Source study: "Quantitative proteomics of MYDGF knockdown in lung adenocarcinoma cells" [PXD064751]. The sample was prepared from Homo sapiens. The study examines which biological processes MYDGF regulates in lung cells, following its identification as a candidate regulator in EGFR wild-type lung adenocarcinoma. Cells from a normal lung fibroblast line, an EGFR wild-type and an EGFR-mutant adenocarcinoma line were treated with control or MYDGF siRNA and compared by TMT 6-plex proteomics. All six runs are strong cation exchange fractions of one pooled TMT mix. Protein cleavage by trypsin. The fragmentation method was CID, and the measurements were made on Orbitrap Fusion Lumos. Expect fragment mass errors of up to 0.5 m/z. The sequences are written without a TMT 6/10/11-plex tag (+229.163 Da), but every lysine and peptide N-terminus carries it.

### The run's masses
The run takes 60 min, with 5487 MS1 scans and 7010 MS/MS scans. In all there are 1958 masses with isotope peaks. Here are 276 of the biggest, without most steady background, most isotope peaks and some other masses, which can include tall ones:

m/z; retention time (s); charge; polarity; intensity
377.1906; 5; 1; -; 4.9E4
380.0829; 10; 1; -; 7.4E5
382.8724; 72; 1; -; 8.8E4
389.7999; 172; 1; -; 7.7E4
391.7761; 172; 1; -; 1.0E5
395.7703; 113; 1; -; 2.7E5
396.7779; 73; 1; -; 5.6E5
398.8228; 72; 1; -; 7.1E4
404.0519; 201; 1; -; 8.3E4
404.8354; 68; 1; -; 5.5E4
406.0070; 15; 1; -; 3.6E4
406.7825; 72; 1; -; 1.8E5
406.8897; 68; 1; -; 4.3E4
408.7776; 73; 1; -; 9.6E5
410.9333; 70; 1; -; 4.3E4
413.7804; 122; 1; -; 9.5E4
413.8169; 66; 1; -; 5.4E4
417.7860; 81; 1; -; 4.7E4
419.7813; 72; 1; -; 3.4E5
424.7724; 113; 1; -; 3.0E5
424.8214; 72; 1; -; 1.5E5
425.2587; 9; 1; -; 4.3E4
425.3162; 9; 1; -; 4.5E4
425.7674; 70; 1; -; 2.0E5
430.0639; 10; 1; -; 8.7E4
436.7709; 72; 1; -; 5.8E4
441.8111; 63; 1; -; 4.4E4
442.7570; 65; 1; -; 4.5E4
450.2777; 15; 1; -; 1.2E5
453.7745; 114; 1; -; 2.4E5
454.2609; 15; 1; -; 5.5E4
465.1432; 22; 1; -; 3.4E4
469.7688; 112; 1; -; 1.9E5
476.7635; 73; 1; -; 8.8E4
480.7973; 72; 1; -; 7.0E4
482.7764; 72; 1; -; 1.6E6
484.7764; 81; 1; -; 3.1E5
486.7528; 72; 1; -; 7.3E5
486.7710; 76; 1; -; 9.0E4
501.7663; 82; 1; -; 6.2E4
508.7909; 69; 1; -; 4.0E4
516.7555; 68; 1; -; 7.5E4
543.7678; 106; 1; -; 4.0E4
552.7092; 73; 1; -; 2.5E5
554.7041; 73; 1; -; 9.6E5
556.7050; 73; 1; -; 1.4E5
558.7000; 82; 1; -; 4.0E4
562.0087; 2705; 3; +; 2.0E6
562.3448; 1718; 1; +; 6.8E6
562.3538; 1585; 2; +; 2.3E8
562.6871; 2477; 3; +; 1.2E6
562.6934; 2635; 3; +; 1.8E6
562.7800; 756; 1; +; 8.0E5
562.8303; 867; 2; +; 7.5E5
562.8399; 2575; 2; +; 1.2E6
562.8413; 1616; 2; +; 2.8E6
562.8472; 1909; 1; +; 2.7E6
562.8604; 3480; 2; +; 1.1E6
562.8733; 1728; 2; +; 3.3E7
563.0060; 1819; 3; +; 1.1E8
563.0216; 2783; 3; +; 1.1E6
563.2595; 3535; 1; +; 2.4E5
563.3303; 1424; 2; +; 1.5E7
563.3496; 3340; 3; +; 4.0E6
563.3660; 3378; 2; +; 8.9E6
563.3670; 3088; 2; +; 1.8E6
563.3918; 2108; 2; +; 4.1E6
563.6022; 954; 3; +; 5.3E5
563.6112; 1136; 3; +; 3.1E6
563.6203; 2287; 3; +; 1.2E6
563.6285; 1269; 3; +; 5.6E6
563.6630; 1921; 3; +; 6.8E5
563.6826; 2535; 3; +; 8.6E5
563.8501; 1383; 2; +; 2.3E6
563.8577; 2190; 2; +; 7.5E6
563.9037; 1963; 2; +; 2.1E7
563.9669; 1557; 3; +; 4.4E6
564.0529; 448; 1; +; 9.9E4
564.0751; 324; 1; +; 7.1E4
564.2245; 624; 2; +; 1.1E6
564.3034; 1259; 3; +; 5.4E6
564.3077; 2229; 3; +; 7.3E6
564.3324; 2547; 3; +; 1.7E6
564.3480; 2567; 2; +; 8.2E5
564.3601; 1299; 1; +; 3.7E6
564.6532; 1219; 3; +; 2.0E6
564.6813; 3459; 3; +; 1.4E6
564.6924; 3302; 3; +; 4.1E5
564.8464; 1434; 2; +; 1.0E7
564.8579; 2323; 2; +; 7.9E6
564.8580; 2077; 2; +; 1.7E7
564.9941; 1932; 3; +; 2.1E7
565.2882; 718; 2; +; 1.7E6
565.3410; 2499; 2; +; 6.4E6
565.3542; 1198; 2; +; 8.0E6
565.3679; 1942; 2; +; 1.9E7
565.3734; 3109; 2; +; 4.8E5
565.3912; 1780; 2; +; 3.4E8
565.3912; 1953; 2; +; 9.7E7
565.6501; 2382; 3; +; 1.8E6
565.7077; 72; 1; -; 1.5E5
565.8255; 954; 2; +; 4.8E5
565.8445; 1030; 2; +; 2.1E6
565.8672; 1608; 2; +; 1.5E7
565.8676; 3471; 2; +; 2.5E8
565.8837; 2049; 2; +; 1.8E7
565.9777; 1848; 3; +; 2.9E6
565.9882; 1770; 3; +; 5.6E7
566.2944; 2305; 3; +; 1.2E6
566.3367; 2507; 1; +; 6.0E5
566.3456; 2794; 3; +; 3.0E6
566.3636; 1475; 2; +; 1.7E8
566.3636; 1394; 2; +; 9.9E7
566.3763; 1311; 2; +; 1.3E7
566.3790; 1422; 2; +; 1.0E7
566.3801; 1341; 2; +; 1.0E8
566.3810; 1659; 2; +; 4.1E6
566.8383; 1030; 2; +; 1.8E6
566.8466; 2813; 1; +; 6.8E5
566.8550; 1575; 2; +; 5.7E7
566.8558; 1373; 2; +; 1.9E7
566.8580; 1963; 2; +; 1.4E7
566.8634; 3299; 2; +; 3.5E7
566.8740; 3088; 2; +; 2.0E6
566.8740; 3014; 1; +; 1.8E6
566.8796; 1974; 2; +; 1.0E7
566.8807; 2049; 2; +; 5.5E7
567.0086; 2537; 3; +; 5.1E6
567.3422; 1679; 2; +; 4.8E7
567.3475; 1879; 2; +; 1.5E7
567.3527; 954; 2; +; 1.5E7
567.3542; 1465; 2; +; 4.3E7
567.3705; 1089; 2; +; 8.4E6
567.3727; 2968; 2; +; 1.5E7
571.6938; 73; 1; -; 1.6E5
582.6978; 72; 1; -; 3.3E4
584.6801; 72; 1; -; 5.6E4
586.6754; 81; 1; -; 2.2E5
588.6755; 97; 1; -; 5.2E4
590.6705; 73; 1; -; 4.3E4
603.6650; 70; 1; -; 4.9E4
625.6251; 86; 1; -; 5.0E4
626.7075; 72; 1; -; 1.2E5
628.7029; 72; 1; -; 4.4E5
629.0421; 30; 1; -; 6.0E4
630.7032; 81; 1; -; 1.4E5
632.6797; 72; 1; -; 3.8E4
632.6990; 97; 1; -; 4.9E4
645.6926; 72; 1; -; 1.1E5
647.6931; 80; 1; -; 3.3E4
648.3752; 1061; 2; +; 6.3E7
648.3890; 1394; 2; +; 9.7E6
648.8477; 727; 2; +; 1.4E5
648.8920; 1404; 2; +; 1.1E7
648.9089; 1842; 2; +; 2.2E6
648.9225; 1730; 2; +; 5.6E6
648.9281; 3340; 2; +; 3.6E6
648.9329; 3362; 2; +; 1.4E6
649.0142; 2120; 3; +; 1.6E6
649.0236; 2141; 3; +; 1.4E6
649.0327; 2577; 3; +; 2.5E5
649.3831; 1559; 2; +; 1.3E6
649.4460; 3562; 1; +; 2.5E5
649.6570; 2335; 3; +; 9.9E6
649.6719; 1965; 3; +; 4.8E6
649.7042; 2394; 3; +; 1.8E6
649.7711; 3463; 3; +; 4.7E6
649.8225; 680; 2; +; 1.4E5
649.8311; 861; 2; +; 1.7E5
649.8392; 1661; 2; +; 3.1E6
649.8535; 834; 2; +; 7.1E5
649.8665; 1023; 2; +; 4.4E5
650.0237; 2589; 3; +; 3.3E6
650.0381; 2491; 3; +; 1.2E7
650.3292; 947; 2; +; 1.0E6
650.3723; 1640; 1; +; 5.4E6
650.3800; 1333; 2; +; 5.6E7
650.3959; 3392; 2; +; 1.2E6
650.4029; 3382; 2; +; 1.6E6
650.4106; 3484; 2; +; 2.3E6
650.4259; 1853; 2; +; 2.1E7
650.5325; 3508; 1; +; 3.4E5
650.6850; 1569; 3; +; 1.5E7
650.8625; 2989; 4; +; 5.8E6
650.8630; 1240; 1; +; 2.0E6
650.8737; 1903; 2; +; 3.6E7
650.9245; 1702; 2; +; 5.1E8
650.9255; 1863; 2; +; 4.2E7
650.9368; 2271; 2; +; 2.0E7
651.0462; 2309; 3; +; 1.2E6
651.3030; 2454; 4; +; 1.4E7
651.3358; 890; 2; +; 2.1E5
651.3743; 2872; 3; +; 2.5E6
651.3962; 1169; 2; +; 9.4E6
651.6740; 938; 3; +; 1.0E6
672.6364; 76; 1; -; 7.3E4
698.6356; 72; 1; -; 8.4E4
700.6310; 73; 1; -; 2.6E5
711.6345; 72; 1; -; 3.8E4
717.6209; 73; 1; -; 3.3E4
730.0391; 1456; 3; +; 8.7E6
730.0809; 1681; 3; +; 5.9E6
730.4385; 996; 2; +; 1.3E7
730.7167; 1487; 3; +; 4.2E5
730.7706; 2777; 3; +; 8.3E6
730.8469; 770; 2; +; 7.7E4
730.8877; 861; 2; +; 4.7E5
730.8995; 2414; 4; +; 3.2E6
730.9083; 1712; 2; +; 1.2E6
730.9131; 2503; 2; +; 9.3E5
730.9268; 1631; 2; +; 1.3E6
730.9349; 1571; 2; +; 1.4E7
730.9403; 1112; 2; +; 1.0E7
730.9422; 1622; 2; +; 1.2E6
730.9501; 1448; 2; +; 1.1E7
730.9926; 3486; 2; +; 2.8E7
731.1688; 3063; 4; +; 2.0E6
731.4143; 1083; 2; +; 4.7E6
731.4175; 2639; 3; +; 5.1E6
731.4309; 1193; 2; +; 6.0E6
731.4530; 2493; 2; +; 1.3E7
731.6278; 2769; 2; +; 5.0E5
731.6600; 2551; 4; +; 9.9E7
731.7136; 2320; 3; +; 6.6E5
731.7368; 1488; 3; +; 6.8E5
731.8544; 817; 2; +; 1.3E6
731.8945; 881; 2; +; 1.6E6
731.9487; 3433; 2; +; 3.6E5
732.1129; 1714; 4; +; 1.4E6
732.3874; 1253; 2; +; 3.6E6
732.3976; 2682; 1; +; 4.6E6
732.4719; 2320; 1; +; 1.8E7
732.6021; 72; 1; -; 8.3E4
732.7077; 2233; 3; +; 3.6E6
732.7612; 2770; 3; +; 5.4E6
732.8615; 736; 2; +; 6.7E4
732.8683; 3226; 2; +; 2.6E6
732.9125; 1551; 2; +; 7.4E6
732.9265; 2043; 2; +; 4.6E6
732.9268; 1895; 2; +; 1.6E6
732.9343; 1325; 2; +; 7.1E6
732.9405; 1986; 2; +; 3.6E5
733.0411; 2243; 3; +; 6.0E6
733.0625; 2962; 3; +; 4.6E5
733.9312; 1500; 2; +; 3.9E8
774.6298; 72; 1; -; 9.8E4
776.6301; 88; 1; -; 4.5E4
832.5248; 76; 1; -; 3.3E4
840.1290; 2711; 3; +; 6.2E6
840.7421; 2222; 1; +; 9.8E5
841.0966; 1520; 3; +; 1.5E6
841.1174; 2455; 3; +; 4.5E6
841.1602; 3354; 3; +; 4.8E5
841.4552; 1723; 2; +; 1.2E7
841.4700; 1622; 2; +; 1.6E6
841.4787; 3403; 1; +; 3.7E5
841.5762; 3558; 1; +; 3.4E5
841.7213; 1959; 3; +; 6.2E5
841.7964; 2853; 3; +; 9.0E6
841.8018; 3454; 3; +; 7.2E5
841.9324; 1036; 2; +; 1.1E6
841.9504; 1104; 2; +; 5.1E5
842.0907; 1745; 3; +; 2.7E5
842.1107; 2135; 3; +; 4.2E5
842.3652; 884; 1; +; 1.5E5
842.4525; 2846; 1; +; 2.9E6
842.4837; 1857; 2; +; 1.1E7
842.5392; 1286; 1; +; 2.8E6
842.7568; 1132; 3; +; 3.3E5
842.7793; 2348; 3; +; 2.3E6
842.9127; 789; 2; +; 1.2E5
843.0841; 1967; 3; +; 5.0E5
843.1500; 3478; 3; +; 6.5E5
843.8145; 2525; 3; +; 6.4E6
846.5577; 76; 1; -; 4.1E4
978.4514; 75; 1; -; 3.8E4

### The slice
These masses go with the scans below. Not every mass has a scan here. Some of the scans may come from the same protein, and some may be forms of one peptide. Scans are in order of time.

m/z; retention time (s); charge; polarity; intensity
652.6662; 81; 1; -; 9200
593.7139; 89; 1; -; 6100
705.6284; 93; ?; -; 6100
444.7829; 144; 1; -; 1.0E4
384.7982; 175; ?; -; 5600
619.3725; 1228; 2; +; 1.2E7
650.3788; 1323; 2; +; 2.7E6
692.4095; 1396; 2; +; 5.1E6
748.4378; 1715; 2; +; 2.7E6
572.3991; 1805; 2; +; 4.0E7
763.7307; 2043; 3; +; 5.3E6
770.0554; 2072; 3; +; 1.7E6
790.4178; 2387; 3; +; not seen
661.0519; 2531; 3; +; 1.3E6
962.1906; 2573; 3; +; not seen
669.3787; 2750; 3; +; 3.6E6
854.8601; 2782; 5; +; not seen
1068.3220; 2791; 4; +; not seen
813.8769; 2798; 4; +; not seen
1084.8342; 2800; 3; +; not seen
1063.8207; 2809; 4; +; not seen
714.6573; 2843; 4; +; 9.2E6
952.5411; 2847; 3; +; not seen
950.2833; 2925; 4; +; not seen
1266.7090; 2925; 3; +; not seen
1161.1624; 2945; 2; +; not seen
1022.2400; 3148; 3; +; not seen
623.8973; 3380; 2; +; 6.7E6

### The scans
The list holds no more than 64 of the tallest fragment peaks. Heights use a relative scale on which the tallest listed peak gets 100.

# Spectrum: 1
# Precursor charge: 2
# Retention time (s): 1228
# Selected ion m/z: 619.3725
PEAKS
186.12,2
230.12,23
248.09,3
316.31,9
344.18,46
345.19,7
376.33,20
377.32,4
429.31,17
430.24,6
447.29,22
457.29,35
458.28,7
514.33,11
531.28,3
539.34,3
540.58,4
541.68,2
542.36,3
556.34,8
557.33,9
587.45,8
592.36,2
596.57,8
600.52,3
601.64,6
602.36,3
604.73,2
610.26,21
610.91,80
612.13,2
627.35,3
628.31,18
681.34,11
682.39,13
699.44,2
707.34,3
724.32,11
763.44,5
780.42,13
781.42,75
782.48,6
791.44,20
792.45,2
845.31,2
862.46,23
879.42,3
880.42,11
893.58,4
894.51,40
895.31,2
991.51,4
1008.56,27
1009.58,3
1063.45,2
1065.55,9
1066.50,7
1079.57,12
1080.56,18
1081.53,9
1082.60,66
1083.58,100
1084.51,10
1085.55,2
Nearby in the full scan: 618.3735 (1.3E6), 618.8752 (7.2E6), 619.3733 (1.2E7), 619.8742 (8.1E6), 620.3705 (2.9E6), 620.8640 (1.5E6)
Rank 1: NLGNYAK
Match probability: 99%
Source protein: Leucine-rich repeat-containing protein 17 (LRRC17, Q8N6Y2)
Fragment assignments:
316.31 → a1
344.18 → b1
376.33 → y1
377.32 → y1 M+1
429.31 → a2 or y2-H2O
447.29 → y2
457.29 → b2
458.28 → b2 M+1
514.33 → b3
592.36 → y3-H2O
628.31 → b4
707.34 → y4-NH3
724.32 → y4
781.42 → y5
782.48 → y5 M+1
791.44 → b5
792.45 → b5 M+1
862.46 → b6
894.51 → y6

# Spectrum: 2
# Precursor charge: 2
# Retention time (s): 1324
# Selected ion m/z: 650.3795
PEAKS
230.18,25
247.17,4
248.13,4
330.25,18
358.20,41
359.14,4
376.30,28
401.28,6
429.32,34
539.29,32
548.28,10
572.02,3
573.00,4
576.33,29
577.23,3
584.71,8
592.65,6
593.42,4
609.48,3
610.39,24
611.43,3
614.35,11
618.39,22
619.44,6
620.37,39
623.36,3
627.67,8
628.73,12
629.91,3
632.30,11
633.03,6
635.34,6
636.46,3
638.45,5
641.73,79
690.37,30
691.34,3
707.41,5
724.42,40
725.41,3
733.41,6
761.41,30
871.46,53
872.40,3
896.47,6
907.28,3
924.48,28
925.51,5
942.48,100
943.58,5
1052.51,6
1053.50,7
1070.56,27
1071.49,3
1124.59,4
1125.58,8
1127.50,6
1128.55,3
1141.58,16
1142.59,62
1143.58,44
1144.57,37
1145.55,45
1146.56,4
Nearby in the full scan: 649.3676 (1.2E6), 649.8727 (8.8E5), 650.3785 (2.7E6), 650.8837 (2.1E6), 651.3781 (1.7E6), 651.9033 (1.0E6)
Rank 1: QAFNAYK
Match probability: 99%
Source protein: Pre-mRNA-processing factor 40 homolog A (PRPF40A, O75400) (or a close relative)
Fragment assignments:
330.25 → a1
358.20 → b1
359.14 → b1 M+1
376.30 → y1
401.28 → a2
429.32 → b2
539.29 → y2
548.28 → a3
576.33 → b3
577.23 → b3 M+1
610.39 → y3
611.43 → y3 M+1
641.73 → prec-H2O++
690.37 → b4
691.34 → b4 M+1
707.41 → y4-NH3
724.42 → y4
725.41 → y4 M+1
733.41 → a5
761.41 → b5
871.46 → y5
872.40 → y5 M+1
896.47 → a6
924.48 → b6
942.48 → y6
943.58 → y6 M+1

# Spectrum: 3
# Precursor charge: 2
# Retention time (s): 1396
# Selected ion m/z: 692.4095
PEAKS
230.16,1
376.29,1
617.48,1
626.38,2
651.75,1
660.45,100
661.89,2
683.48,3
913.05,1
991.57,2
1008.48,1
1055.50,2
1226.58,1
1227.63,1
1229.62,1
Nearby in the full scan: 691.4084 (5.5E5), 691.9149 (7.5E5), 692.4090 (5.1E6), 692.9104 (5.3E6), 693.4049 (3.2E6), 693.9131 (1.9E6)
Rank 1: VYQM[Oxidation]LQK
Match probability: 90%
Source protein: Receptor-interacting serine/threonine-protein kinase 1 (RIPK1, Q13546)
Fragment assignments:
376.29 → y1
617.48 → y3
683.48 → prec-H2O++
1008.48 → b6
1055.50 → y6

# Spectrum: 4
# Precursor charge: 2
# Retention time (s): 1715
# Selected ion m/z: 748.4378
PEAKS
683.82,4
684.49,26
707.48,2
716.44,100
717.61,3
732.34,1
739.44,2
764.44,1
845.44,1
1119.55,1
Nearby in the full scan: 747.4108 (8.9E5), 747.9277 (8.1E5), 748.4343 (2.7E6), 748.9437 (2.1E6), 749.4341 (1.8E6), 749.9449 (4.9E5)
Rank 1: M[Oxidation]ILEIM[Oxidation]QK
Match probability: 90%
Source protein: Insulin-like growth factor 2 mRNA-binding protein 2 (IGF2BP2, Q9Y6M1)
Fragment assignments:
732.34 → b4
739.44 → prec-H2O++
845.44 → b5

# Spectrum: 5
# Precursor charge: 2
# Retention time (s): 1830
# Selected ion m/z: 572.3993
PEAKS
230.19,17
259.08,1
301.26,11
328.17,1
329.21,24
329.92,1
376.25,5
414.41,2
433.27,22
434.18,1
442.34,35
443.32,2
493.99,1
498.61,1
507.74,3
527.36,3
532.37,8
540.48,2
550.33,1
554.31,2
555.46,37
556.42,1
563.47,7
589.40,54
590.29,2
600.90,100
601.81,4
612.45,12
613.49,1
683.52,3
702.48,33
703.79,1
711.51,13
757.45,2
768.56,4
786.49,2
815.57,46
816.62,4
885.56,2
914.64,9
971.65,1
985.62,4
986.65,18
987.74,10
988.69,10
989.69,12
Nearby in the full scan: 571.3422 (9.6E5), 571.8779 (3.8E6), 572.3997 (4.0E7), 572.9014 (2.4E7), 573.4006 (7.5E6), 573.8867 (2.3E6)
Rank 1: VLIGVGK
Match probability: 99%
Source protein: Splicing factor 3B subunit 3 (SF3B3, Q15393)
Fragment assignments:
301.26 → a1
329.21 → b1
376.25 → y1
414.41 → a2
433.27 → y2
434.18 → y2 M+1
442.34 → b2
443.32 → b2 M+1
527.36 → a3
532.37 → y3
555.46 → b3
556.42 → b3 M+1
563.47 → prec-H2O++
589.40 → y4
590.29 → y4 M+1
612.45 → b4
613.49 → b4 M+1
683.52 → a5
702.48 → y5
711.51 → b5
768.56 → b6
815.57 → y6
816.62 → y6 M+1

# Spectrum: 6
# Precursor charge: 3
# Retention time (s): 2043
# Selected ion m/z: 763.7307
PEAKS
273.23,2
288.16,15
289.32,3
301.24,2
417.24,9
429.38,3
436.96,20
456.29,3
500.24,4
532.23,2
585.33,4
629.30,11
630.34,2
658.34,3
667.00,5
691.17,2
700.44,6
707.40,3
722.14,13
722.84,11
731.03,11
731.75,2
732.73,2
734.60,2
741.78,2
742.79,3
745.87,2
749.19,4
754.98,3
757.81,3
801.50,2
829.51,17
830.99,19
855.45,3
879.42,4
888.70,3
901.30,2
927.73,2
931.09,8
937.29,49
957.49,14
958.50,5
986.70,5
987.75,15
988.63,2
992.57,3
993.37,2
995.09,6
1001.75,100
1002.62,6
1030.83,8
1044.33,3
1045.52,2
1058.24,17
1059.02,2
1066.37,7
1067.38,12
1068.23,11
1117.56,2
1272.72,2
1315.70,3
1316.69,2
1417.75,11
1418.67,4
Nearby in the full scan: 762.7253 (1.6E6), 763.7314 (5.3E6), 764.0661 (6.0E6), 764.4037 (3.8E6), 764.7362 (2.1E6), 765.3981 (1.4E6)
Rank 1: AQAEAQ[Deamidated]QPTFDALRDELR
Match probability: 95%
Source protein: Plectin (PLEC, Q15149)
Fragment assignments:
288.16 → y2
301.24 → b1
417.24 → y3
429.38 → b2
436.96 → y7++
500.24 → b3
629.30 → b4
630.34 → b4 M+1
667.00 → y11++
700.44 → b5
722.14 → y12-H2O++
731.03 → y12++
757.81 → prec-H2O+++
829.51 → b6
830.99 → y14++
855.45 → y7-NH3
879.42 → b14++
931.09 → y16++
937.29 → b15++
957.49 → b7
958.50 → b7 M+1
987.75 → y8
988.63 → y8 M+1
992.57 → b16-H2O++
995.09 → y17++
1001.75 → b16++
1058.24 → b17++
1315.70 → y11-NH3
1316.69 → y11-NH3 M+1
1417.75 → b11
1418.67 → b11 M+1

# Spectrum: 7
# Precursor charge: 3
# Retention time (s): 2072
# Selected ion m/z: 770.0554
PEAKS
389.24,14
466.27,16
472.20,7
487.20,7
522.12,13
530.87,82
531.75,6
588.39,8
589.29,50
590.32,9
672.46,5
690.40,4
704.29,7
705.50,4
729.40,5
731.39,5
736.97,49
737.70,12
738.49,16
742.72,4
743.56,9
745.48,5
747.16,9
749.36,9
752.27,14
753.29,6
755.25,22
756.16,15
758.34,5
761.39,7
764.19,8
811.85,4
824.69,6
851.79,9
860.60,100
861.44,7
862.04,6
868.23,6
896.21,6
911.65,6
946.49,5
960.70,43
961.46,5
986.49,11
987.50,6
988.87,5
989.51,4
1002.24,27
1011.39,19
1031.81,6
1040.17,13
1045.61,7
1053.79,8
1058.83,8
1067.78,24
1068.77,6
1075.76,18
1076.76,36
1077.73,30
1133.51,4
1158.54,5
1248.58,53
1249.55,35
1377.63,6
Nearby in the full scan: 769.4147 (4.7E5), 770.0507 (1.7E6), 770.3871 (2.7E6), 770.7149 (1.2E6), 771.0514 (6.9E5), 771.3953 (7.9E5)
Rank 1: GTVT[Dehydrated]DFPGFDERADAETLR
Match probability: 50%
Runners-up: GT[Dehydrated]VTDFPGFDERADAETLR (20%); GTVTD[Dehydrated]FPGFDERADAETLR (15%)
Source protein: Annexin A5 (ANXA5, P08758)
Fragment assignments for the first candidate:
389.24 → y3
466.27 → y8++
487.20 → b3
530.87 → y9++
588.39 → y10++
589.29 → y5
590.32 → y5 M+1
690.40 → y12++
704.29 → y6
764.19 → prec-H2O+++
851.79 → b14-H2O++ or b14-NH3++
860.60 → b14++
960.70 → b16++
986.49 → b8
987.50 → b8 M+1
1011.39 → y18++ or b17++
1058.83 → b18-H2O++ or b18-NH3++
1067.78 → b18++
1133.51 → b9
1158.54 → y10-NH3
1248.58 → b10
1249.55 → b10 M+1
1377.63 → b11

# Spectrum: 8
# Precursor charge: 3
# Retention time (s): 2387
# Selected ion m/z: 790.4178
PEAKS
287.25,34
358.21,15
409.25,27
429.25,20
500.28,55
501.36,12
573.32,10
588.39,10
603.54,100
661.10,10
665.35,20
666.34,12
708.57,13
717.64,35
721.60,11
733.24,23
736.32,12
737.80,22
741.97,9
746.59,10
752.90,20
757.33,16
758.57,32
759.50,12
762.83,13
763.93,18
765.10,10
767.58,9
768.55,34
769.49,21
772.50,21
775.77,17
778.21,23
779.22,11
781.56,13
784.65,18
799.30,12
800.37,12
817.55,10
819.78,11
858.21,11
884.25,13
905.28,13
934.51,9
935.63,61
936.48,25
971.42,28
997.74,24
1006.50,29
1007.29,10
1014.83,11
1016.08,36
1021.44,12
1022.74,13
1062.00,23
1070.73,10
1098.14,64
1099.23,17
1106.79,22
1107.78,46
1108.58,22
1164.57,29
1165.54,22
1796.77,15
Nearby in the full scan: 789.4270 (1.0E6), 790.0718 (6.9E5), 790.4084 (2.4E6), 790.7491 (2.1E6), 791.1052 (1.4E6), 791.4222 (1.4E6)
Rank 1: QAAPPIELDAVW[Dioxidation]EDIRER
Match probability: 85%
Runners-up: anything else (15%)
Source protein: Pre-mRNA-processing factor 40 homolog A (PRPF40A, O75400)
Fragment assignments:
287.25 → y4++
358.21 → b1
409.25 → y6++
429.25 → b2
500.28 → b3
501.36 → b3 M+1
573.32 → y4
603.54 → y9++
661.10 → y10++
717.64 → y11++
784.65 → prec-H2O+++
799.30 → y6-H2O
817.55 → y6
935.63 → y15++
971.42 → y16++
1006.50 → y17++
1098.14 → b17++
1164.57 → b9
1165.54 → b9 M+1
1796.77 → b14

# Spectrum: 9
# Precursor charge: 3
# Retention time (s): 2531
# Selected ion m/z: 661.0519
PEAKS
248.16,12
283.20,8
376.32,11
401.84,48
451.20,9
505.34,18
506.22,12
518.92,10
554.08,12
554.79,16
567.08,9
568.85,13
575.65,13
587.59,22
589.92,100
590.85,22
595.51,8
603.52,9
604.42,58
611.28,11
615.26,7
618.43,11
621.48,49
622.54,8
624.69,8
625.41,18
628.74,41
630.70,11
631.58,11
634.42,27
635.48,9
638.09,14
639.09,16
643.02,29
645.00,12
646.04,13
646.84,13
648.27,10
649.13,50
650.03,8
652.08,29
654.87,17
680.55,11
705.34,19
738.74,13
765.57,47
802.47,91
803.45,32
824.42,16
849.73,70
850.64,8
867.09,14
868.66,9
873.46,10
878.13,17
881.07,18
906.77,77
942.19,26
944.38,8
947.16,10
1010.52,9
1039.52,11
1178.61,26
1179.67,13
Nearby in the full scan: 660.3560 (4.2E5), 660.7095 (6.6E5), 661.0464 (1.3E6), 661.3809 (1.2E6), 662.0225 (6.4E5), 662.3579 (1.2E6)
Rank 1: unidentified

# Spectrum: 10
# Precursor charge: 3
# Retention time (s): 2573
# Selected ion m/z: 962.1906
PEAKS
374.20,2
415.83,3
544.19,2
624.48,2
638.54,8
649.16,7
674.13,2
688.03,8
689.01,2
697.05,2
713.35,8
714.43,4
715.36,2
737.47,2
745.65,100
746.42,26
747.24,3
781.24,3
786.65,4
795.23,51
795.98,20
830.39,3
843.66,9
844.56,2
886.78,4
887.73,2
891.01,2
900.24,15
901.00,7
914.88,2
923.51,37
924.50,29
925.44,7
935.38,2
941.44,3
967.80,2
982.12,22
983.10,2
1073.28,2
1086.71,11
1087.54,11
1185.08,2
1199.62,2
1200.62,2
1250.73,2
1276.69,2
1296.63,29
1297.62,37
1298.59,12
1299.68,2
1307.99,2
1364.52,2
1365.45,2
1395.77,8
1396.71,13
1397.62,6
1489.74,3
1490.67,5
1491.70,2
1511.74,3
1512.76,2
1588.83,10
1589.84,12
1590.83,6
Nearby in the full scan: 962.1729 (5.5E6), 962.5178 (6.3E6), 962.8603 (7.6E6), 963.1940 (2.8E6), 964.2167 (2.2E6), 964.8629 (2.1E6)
Rank 1: LTRDDFLGQVDVPLYPLPTENPR
Match probability: 90%
Source protein: Isoform 4 of E3 ubiquitin-protein ligase NEDD4 (NEDD4, P46934-4)
Fragment assignments:
415.83 → b5++
638.54 → b9++
688.03 → b10++
713.35 → y6
714.43 → y6 M+1
745.65 → b11++
795.23 → b12++
830.39 → b5
843.66 → b13++
900.24 → b14++
923.51 → y8
1086.71 → b17++
1199.62 → y10
1296.63 → y11
1395.77 → y12
1489.74 → b11
1588.83 → b12

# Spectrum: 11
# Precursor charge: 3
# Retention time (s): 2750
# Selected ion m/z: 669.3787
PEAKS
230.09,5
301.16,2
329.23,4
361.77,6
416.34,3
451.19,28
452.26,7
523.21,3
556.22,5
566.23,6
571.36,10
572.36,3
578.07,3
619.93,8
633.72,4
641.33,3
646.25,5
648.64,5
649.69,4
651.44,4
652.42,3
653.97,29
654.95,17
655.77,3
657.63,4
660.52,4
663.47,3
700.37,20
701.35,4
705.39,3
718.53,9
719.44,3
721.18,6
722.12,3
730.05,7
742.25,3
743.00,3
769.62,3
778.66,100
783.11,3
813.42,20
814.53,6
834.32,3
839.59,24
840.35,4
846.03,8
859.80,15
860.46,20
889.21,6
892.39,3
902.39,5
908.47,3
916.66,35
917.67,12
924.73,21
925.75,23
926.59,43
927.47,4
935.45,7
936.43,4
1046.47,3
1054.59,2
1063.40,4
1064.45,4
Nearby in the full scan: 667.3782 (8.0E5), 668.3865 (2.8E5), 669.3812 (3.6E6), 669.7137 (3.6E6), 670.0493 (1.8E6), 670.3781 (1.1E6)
Rank 1: VIEELLQTERDYIR
Match probability: 99%
Source protein: Dynamin-binding protein (DNMBP, Q6XZF7)
Fragment assignments:
301.16 → a1
329.23 → b1
451.19 → y3
452.26 → y3 M+1
566.23 → y4
571.36 → b3
572.36 → b3 M+1
653.97 → y10++
700.37 → b4
701.35 → b4 M+1
718.53 → y11++
778.66 → b11++
813.42 → b5
814.53 → b5 M+1
834.32 → y6-NH3
839.59 → y13++
860.46 → b12++
916.66 → b13++
926.59 → b6
927.47 → b6 M+1
935.45 → y7-NH3
936.43 → y7-NH3 M+1
1054.59 → b7

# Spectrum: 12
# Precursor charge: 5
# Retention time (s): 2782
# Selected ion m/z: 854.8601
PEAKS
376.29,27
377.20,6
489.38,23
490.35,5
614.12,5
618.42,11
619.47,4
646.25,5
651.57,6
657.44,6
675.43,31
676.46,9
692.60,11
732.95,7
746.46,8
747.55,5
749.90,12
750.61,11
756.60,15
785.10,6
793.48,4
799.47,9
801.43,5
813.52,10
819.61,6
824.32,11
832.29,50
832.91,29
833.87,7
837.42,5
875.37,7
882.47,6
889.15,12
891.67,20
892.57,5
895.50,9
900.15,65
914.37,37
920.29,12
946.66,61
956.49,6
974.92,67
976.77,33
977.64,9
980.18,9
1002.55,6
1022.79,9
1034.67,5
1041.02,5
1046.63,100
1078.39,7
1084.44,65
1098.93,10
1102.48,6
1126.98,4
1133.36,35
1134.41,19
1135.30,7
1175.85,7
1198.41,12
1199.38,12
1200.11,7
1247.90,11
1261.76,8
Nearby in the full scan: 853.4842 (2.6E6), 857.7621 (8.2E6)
Rank 1: M[Oxidation]LVVLLQANRDPDAGIDEAQVEQDAQALFQAGELK
Match probability: 99%
Source protein: Annexin A5 (ANXA5, P08758)
Fragment assignments:
376.29 → y1
489.38 → y2
618.42 → y3
619.47 → y3 M+1
657.44 → y4-H2O
675.43 → y4
676.46 → y4 M+1
692.60 → b10++
746.46 → y5
747.55 → y5 M+1
749.90 → b11++
801.43 → b5
889.15 → y14++
891.67 → b14++
920.29 → b15++
976.77 → b16++
1002.55 → y16++
1098.93 → b18++
1102.48 → y18++
1198.41 → b20++
1247.90 → b21++

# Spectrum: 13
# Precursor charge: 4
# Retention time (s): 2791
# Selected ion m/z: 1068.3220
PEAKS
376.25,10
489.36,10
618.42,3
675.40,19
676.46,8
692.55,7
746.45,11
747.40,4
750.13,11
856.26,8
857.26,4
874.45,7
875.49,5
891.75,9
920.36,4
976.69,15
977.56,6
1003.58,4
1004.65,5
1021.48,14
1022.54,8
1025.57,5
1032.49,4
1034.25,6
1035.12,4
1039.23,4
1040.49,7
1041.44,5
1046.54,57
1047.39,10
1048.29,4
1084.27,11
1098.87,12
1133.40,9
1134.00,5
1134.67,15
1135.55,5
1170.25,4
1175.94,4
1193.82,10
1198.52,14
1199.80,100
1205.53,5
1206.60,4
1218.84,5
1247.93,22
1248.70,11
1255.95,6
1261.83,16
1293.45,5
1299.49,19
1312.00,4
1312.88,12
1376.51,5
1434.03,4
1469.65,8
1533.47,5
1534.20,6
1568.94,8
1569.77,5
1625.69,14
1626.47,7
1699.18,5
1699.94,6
The same neutral mass as scan 12, at another charge and at about the same time. Shared peaks include scan 12's b18++, b20++, b21++, y1, y2, y3, y4 and y5.
Rank 1: M[Oxidation]LVVLLQANRDPDAGIDEAQVEQDAQALFQAGELK
Match probability: 99%
Source protein: Annexin A5 (ANXA5, P08758)
Fragment assignments:
376.25 → y1
489.36 → y2
618.42 → y3
675.40 → y4
676.46 → y4 M+1
692.55 → b10++
746.45 → y5
747.40 → y5 M+1
750.13 → b11++
856.26 → b13++
874.45 → y6
891.75 → b14++
976.69 → b16++
1003.58 → y7-H2O
1004.65 → y7-NH3
1021.48 → y7
1022.54 → y7 M+1
1034.25 → b17++
1098.87 → b18++
1134.00 → b19++
1134.67 → y8
1135.55 → y8 M+1
1198.52 → b20++
1199.80 → a9
1247.93 → b21++
1469.65 → b25++
1533.47 → b26++
1568.94 → b27++
1625.69 → b28++

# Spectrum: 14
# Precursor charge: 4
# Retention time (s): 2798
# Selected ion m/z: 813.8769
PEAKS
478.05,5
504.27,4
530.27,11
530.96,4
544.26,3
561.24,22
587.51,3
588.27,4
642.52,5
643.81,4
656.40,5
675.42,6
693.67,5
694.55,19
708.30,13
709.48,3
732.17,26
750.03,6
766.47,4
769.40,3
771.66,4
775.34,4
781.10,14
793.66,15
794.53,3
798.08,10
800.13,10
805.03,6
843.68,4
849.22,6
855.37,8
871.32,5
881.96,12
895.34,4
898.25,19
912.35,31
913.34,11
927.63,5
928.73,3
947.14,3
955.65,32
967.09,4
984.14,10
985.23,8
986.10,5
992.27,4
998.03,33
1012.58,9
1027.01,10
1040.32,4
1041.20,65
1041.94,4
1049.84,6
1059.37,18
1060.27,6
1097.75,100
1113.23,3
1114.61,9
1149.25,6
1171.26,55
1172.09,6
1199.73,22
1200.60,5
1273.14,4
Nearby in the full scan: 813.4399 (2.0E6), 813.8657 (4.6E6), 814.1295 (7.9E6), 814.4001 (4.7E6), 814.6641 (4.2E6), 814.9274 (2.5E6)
Rank 1: EGSGGGGGM[Oxidation]DDIFSHIFGGGLFGFM[Oxidation]GNQSR
Match probability: 90%
Source protein: DnaJ homolog subfamily A member 2 (DNAJA2, O60884)
Fragment assignments:
504.27 → y4
530.27 → y9++
544.26 → y5-NH3
561.24 → y5
708.30 → y6
709.48 → y6 M+1
855.37 → y7
881.96 → b16++
895.34 → y8-NH3
912.35 → y8
913.34 → y8 M+1
955.65 → b17++
984.14 → b18++
1012.58 → b19++
1041.20 → b20++
1059.37 → y9
1060.27 → y9 M+1
1097.75 → b21++
1171.26 → b22++
1199.73 → b23++
1273.14 → b24++

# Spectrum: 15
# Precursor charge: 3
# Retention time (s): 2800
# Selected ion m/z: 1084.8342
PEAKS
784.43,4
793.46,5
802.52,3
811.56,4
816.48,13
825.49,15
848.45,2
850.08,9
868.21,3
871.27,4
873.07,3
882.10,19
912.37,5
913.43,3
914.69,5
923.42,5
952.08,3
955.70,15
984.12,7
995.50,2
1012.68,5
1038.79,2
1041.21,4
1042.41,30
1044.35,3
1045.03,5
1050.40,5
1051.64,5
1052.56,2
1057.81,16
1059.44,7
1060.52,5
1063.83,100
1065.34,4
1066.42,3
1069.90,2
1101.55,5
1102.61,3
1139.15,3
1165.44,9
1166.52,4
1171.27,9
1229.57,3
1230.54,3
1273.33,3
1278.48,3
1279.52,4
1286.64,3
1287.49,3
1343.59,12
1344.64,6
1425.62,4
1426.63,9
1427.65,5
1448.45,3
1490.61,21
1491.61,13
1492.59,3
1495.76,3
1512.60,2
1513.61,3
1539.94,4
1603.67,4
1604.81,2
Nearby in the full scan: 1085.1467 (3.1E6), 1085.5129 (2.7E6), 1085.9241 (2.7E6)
The same neutral mass as scan 14, in a different charge state and at about the same time. Shared peaks include that scan's b16++, b17++, b22++, y8 and y9.
Rank 1: EGSGGGGGM[Oxidation]DDIFSHIFGGGLFGFM[Oxidation]GNQSR
Match probability: 99%
Source protein: DnaJ homolog subfamily A member 2 (DNAJA2, O60884)
Fragment assignments:
802.52 → y15++
816.48 → b15-H2O++ or y22-H2O+++
825.49 → b15++
882.10 → b16++
912.37 → y8
913.43 → y8 M+1
955.70 → b17++
1042.41 → y9-NH3
1050.40 → b10
1059.44 → y9
1060.52 → y9 M+1
1165.44 → b11
1166.52 → b11 M+1
1171.27 → b22++
1229.57 → y11
1278.48 → b12
1286.64 → y12
1343.59 → y13
1344.64 → y13 M+1
1425.62 → b13
1490.61 → y14
1491.61 → y14 M+1
1512.60 → b14
1603.67 → y15
1604.81 → y15 M+1

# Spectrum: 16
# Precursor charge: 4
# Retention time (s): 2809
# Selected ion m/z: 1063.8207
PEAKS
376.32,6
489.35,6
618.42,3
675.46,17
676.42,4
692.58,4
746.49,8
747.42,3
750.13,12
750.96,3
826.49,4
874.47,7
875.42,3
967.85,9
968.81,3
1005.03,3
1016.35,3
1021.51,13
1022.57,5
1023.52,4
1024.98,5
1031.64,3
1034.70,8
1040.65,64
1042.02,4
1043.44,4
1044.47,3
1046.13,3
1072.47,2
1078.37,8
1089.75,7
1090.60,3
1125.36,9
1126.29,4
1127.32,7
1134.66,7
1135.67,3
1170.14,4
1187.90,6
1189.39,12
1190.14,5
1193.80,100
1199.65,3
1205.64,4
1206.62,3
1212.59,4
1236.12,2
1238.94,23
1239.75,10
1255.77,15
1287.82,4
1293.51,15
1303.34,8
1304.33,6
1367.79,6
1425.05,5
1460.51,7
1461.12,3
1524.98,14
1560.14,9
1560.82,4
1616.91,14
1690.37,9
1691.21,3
Rank 1: M[Oxidation]LVVLLQANRDPDAGID[Dehydrated]EAQVEQDAQALFQAGELK
Match probability: 35%
Runners-up: M[Oxidation]LVVLLQANRDPD[Dehydrated]AGIDEAQVEQDAQALFQAGELK (30%); M[Oxidation]LVVLLQANRD[Dehydrated]PDAGIDEAQVEQDAQALFQAGELK (15%); anything else (20%)
Source protein: Annexin A5 (ANXA5, P08758), if the peptide is right
Fragment assignments for the first candidate:
376.32 → y1
489.35 → y2
618.42 → y3
675.46 → y4
676.42 → y4 M+1
692.58 → b10++
746.49 → y5
747.42 → y5 M+1
750.13 → b11++
874.47 → y6
875.42 → y6 M+1
1021.51 → y7
1022.57 → y7 M+1
1024.98 → b17++
1089.75 → b18++
1125.36 → b19++
1134.66 → y8
1135.67 → y8 M+1
1189.39 → b20++
1205.64 → y9
1206.62 → y9 M+1
1236.12 → y21++
1238.94 → b21++
1303.34 → b22++
1560.14 → b27++

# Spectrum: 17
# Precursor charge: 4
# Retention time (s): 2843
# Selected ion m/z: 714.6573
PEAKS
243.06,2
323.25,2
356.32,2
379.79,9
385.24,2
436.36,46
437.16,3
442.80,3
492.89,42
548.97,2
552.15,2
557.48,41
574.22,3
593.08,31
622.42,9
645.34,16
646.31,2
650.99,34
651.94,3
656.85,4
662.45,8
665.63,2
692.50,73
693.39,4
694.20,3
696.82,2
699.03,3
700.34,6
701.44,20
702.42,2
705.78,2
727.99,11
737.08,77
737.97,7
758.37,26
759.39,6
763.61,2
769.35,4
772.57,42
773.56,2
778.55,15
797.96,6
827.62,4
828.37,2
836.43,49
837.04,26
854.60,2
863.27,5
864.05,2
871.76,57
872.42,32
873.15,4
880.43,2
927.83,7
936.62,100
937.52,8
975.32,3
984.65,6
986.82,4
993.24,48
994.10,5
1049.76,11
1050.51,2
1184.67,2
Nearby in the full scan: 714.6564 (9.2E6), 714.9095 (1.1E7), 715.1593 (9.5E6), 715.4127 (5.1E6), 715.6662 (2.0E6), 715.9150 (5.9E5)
Rank 1: ATTAALLLEAQAATGFLVDPVRNQR
Match probability: 99%
Source protein: Plectin (PLEC, Q15149)
Fragment assignments:
379.79 → b6++
436.36 → b7++
442.80 → y7++
557.48 → b9++
574.22 → b4
622.42 → y10++
645.34 → b5
646.31 → b5 M+1
650.99 → y11++
662.45 → y18+++
692.50 → b12++
701.44 → y12++
727.99 → b13++ or y13-H2O++
737.08 → y13++
758.37 → b6
759.39 → b6 M+1
772.57 → y14++
778.55 → b14++
797.96 → b15-H2O++
836.43 → y15++
872.42 → y16++
880.43 → b16++
936.62 → y17++
984.65 → b8
986.82 → b18++
993.24 → y18++
1049.76 → y19++
1184.67 → b10

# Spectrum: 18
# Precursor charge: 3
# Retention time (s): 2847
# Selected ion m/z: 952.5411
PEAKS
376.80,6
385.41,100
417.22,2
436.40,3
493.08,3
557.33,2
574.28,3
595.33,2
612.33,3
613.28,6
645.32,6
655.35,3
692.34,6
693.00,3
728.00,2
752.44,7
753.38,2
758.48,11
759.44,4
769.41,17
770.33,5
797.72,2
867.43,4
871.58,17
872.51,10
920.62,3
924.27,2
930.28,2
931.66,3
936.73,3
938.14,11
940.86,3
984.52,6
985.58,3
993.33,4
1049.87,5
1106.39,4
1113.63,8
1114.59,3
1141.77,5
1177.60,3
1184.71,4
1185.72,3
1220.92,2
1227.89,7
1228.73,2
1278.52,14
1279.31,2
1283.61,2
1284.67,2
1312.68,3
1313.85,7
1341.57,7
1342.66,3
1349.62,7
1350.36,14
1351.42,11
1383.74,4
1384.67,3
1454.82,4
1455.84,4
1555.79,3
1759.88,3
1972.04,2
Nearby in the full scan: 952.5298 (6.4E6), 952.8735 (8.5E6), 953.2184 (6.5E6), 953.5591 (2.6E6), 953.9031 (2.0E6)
Same neutral mass as scan 17, in a different charge state and at about the same time. The peaks in common include that scan's b4, b5, b6 and b10.
Rank 1: ATTAALLLEAQAATGFLVDPVRNQR
Match probability: 99%
Source protein: Plectin (PLEC, Q15149)
Fragment assignments:
385.41 → y6++
417.22 → y3
574.28 → b4
645.32 → b5
655.35 → y5-NH3
752.44 → y6-NH3
753.38 → y6-NH3 M+1
758.48 → b6
759.44 → b6 M+1
769.41 → y6
770.33 → y6 M+1
867.43 → y7-NH3
871.58 → b7 or b16-H2O++
1113.63 → b9
1114.59 → b9 M+1
1141.77 → y21++
1184.71 → b10
1185.72 → b10 M+1
1227.89 → y23++
1278.52 → y24++
1283.61 → y11-NH3
1312.68 → b11
1383.74 → b12
1454.82 → b13
1455.84 → b13 M+1
1555.79 → b14
1759.88 → b16
1972.04 → b18

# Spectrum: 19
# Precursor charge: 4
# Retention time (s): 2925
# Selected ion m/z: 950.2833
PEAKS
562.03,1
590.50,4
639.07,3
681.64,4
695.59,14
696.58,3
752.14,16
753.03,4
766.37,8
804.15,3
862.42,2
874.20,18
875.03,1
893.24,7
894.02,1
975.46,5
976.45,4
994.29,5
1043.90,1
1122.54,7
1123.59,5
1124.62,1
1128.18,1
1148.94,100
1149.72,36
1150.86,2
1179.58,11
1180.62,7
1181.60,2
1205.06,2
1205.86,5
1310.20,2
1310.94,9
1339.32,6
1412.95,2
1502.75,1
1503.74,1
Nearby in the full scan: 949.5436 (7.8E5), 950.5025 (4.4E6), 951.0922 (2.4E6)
Rank 1: VM[Oxidation]QEEIFGPILPIVPVKNVDEAINFINER
Match probability: 90%
Source protein: Aldehyde dehydrogenase family 3 member A2 (ALDH3A2, P51648)
Fragment assignments:
695.59 → b10++
752.14 → b11++
766.37 → y18+++
862.42 → b5
874.20 → y21+++
975.46 → b6
994.29 → y15++
1122.54 → b7
1123.59 → b7 M+1
1148.94 → y18++
1179.58 → b8
1180.62 → b8 M+1
1205.06 → y19++
1310.20 → y21++
1502.75 → b11
1503.74 → b11 M+1

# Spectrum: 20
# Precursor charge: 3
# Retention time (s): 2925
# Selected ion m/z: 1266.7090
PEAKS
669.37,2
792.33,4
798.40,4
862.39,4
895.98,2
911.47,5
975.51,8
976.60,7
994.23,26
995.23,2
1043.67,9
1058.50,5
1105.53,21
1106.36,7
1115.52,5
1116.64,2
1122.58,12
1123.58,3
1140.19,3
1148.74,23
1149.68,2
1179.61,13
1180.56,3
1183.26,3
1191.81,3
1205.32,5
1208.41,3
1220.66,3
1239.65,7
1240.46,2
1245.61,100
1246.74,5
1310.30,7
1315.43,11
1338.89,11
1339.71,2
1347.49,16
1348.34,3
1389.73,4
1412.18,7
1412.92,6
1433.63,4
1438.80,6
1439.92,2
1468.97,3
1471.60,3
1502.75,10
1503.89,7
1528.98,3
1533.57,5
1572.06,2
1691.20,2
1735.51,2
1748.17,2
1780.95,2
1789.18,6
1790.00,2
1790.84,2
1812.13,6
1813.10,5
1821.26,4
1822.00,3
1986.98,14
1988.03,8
The same neutral mass as scan 19, at another charge and at about the same time. Recurring here: that scan's b6, b7, b8, b11, y15++, y18++, y19++ and y21++.
Rank 1: VM[Oxidation]QEEIFGPILPIVPVKNVDEAINFINER
Match probability: 99%
Source protein: Aldehyde dehydrogenase family 3 member A2 (ALDH3A2, P51648)
Fragment assignments:
792.33 → y6
862.39 → b5
895.98 → y13++
975.51 → b6
994.23 → y15++
1043.67 → y16++
1105.53 → y9
1106.36 → y9 M+1
1122.58 → b7
1123.58 → b7 M+1
1148.74 → y18++
1179.61 → b8
1180.56 → b8 M+1
1183.26 → b17++
1205.32 → y19++
1220.66 → y10
1310.30 → y21++
1338.89 → y22++
1347.49 → b20++
1389.73 → b10
1433.63 → y12
1468.97 → y24++
1502.75 → b11
1533.57 → y25++
1691.20 → b26++
1735.51 → y28++
1748.17 → b27++
1812.13 → b14
1813.10 → b14 M+1
1986.98 → y15
1988.03 → y15 M+1

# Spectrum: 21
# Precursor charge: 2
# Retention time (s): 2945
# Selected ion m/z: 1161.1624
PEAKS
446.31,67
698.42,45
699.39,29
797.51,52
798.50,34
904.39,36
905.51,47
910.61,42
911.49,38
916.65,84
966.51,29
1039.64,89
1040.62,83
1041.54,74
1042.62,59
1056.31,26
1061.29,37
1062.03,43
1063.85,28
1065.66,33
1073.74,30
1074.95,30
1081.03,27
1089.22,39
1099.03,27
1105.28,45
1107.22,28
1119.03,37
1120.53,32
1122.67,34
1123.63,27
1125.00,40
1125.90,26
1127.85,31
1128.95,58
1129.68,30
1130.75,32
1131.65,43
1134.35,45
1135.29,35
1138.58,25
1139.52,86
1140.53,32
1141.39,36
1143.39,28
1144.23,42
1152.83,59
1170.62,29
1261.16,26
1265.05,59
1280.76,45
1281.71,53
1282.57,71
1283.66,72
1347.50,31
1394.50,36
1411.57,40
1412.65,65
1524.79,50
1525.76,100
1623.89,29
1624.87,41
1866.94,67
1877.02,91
Rank 1: LINQVLELQHTLEDLSAR
Match probability: 99%
Source protein: Short coiled-coil protein (SCOC, Q9UIL1)
Fragment assignments:
446.31 → y4
698.42 → b4
797.51 → b5
798.50 → b5 M+1
904.39 → y8
910.61 → b6
1039.64 → b7
1041.54 → y9
1042.62 → y9 M+1
1280.76 → b9
1282.57 → y11
1283.66 → y11 M+1
1411.57 → y12
1524.79 → y13
1623.89 → y14

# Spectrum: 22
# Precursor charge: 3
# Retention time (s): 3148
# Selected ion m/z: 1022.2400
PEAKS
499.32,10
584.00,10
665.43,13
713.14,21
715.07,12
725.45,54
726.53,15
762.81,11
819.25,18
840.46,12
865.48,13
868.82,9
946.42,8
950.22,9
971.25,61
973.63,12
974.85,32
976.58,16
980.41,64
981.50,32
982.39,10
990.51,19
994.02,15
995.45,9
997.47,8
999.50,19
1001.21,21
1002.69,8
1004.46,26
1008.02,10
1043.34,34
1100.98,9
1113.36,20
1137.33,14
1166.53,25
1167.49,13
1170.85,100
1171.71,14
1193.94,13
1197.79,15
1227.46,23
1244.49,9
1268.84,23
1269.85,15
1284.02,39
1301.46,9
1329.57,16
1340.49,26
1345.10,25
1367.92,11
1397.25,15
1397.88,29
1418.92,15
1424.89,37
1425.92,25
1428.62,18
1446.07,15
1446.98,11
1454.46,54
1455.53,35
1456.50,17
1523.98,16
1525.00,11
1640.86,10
Rank 1: FSNTGEDWYVLVGVAKDLILNPR
Match probability: 99%
Source protein: Splicing factor 3B subunit 3 (SF3B3, Q15393)
Fragment assignments:
499.32 → y4
713.14 → y11++
725.45 → y6
726.53 → y6 M+1
819.25 → y13++
840.46 → y7
865.48 → b6
868.82 → y14++
950.22 → y15++
980.41 → b7
981.50 → b7 M+1
1043.34 → y16++
1100.98 → y17++
1113.36 → b16++
1166.53 → b8
1167.49 → b8 M+1
1170.85 → b17++
1193.94 → y19++
1197.79 → y8
1227.46 → b18++
1244.49 → y20++
1268.84 → y9
1269.85 → y9 M+1
1284.02 → b19++
1301.46 → y21++
1329.57 → b9
1340.49 → b20++
1367.92 → y10
1397.25 → b21++
1424.89 → y11
1425.92 → y11 M+1
1428.62 → b10
1446.07 → b22++
1523.98 → y12
1525.00 → y12 M+1
1640.86 → b12

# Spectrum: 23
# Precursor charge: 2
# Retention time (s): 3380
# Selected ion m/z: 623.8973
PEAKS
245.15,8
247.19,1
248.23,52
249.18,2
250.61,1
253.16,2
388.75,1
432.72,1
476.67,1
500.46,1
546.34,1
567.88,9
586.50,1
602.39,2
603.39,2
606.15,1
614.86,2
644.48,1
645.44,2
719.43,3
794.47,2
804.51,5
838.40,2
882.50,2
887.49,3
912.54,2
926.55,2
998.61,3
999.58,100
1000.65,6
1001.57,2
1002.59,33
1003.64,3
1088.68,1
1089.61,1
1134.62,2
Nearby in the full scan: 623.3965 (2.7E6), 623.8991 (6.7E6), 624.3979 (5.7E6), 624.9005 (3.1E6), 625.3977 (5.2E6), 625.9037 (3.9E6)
Rank 1: no reliable match

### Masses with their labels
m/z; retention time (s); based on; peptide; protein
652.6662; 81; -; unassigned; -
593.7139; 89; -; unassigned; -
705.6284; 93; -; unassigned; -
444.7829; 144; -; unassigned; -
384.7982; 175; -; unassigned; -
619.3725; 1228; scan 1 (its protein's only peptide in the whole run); NLGNYAK; LRRC17 (rests on one peptide)
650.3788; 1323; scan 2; QAFNAYK; PRPF40A (or a close relative)
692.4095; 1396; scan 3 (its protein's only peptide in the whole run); VYQM[Oxidation]LQK; RIPK1 (rests on one peptide)
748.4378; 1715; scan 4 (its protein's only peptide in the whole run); M[Oxidation]ILEIM[Oxidation]QK; IGF2BP2 (rests on one peptide)
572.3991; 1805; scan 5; VLIGVGK; SF3B3
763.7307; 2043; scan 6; AQAEAQ[Deamidated]QPTFDALRDELR; PLEC
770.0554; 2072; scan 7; GTVT[Dehydrated]DFPGFDERADAETLR (site uncertain); ANXA5
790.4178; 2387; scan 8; QAAPPIELDAVW[Dioxidation]EDIRER; PRPF40A
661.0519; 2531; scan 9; unassigned; -
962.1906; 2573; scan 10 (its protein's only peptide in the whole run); LTRDDFLGQVDVPLYPLPTENPR; NEDD4 (rests on one peptide)
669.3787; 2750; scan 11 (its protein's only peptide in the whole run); VIEELLQTERDYIR; DNMBP (rests on one peptide)
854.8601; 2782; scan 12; M[Oxidation]LVVLLQANRDPDAGIDEAQVEQDAQALFQAGELK; ANXA5
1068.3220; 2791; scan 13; M[Oxidation]LVVLLQANRDPDAGIDEAQVEQDAQALFQAGELK; ANXA5
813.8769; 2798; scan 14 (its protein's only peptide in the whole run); EGSGGGGGM[Oxidation]DDIFSHIFGGGLFGFM[Oxidation]GNQSR; DNAJA2 (rests on one peptide)
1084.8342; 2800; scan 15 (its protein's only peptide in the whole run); EGSGGGGGM[Oxidation]DDIFSHIFGGGLFGFM[Oxidation]GNQSR; DNAJA2 (rests on one peptide)
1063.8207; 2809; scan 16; M[Oxidation]LVVLLQANRDPDAGID[Dehydrated]EAQVEQDAQALFQAGELK (only a guess); ANXA5, if the peptide is right
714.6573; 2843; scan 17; ATTAALLLEAQAATGFLVDPVRNQR; PLEC
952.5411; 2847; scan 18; ATTAALLLEAQAATGFLVDPVRNQR; PLEC
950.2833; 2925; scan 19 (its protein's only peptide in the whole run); VM[Oxidation]QEEIFGPILPIVPVKNVDEAINFINER; ALDH3A2 (rests on one peptide)
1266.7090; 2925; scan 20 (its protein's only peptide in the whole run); VM[Oxidation]QEEIFGPILPIVPVKNVDEAINFINER; ALDH3A2 (rests on one peptide)
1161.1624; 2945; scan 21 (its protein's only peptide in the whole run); LINQVLELQHTLEDLSAR; SCOC (rests on one peptide)
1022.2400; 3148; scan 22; FSNTGEDWYVLVGVAKDLILNPR; SF3B3
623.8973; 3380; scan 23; unassigned; -

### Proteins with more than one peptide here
- Scans 2 and 8: 2 peptides of Pre-mRNA-processing factor 40 homolog A (PRPF40A, O75400). These scans cover residues 439-445 and 756-773 of its 957 residues. 1 of the peptides could also come from a close relative.
- Scans 5 and 22: 2 peptides of Splicing factor 3B subunit 3 (SF3B3, Q15393). These scans cover residues 896-918 and 959-965 of its 1217 residues.
- Scans 6, 17 and 18: 2 peptides of Plectin (PLEC, Q15149). These scans cover residues 1274-1291 and 3519-3543 of its 4684 residues.
- Scans 7, 12 and 13: 2 peptides of Annexin A5 (ANXA5, P08758). These scans cover residues 7-25 and 152-186 of its 320 residues. Scan 16 may belong here too.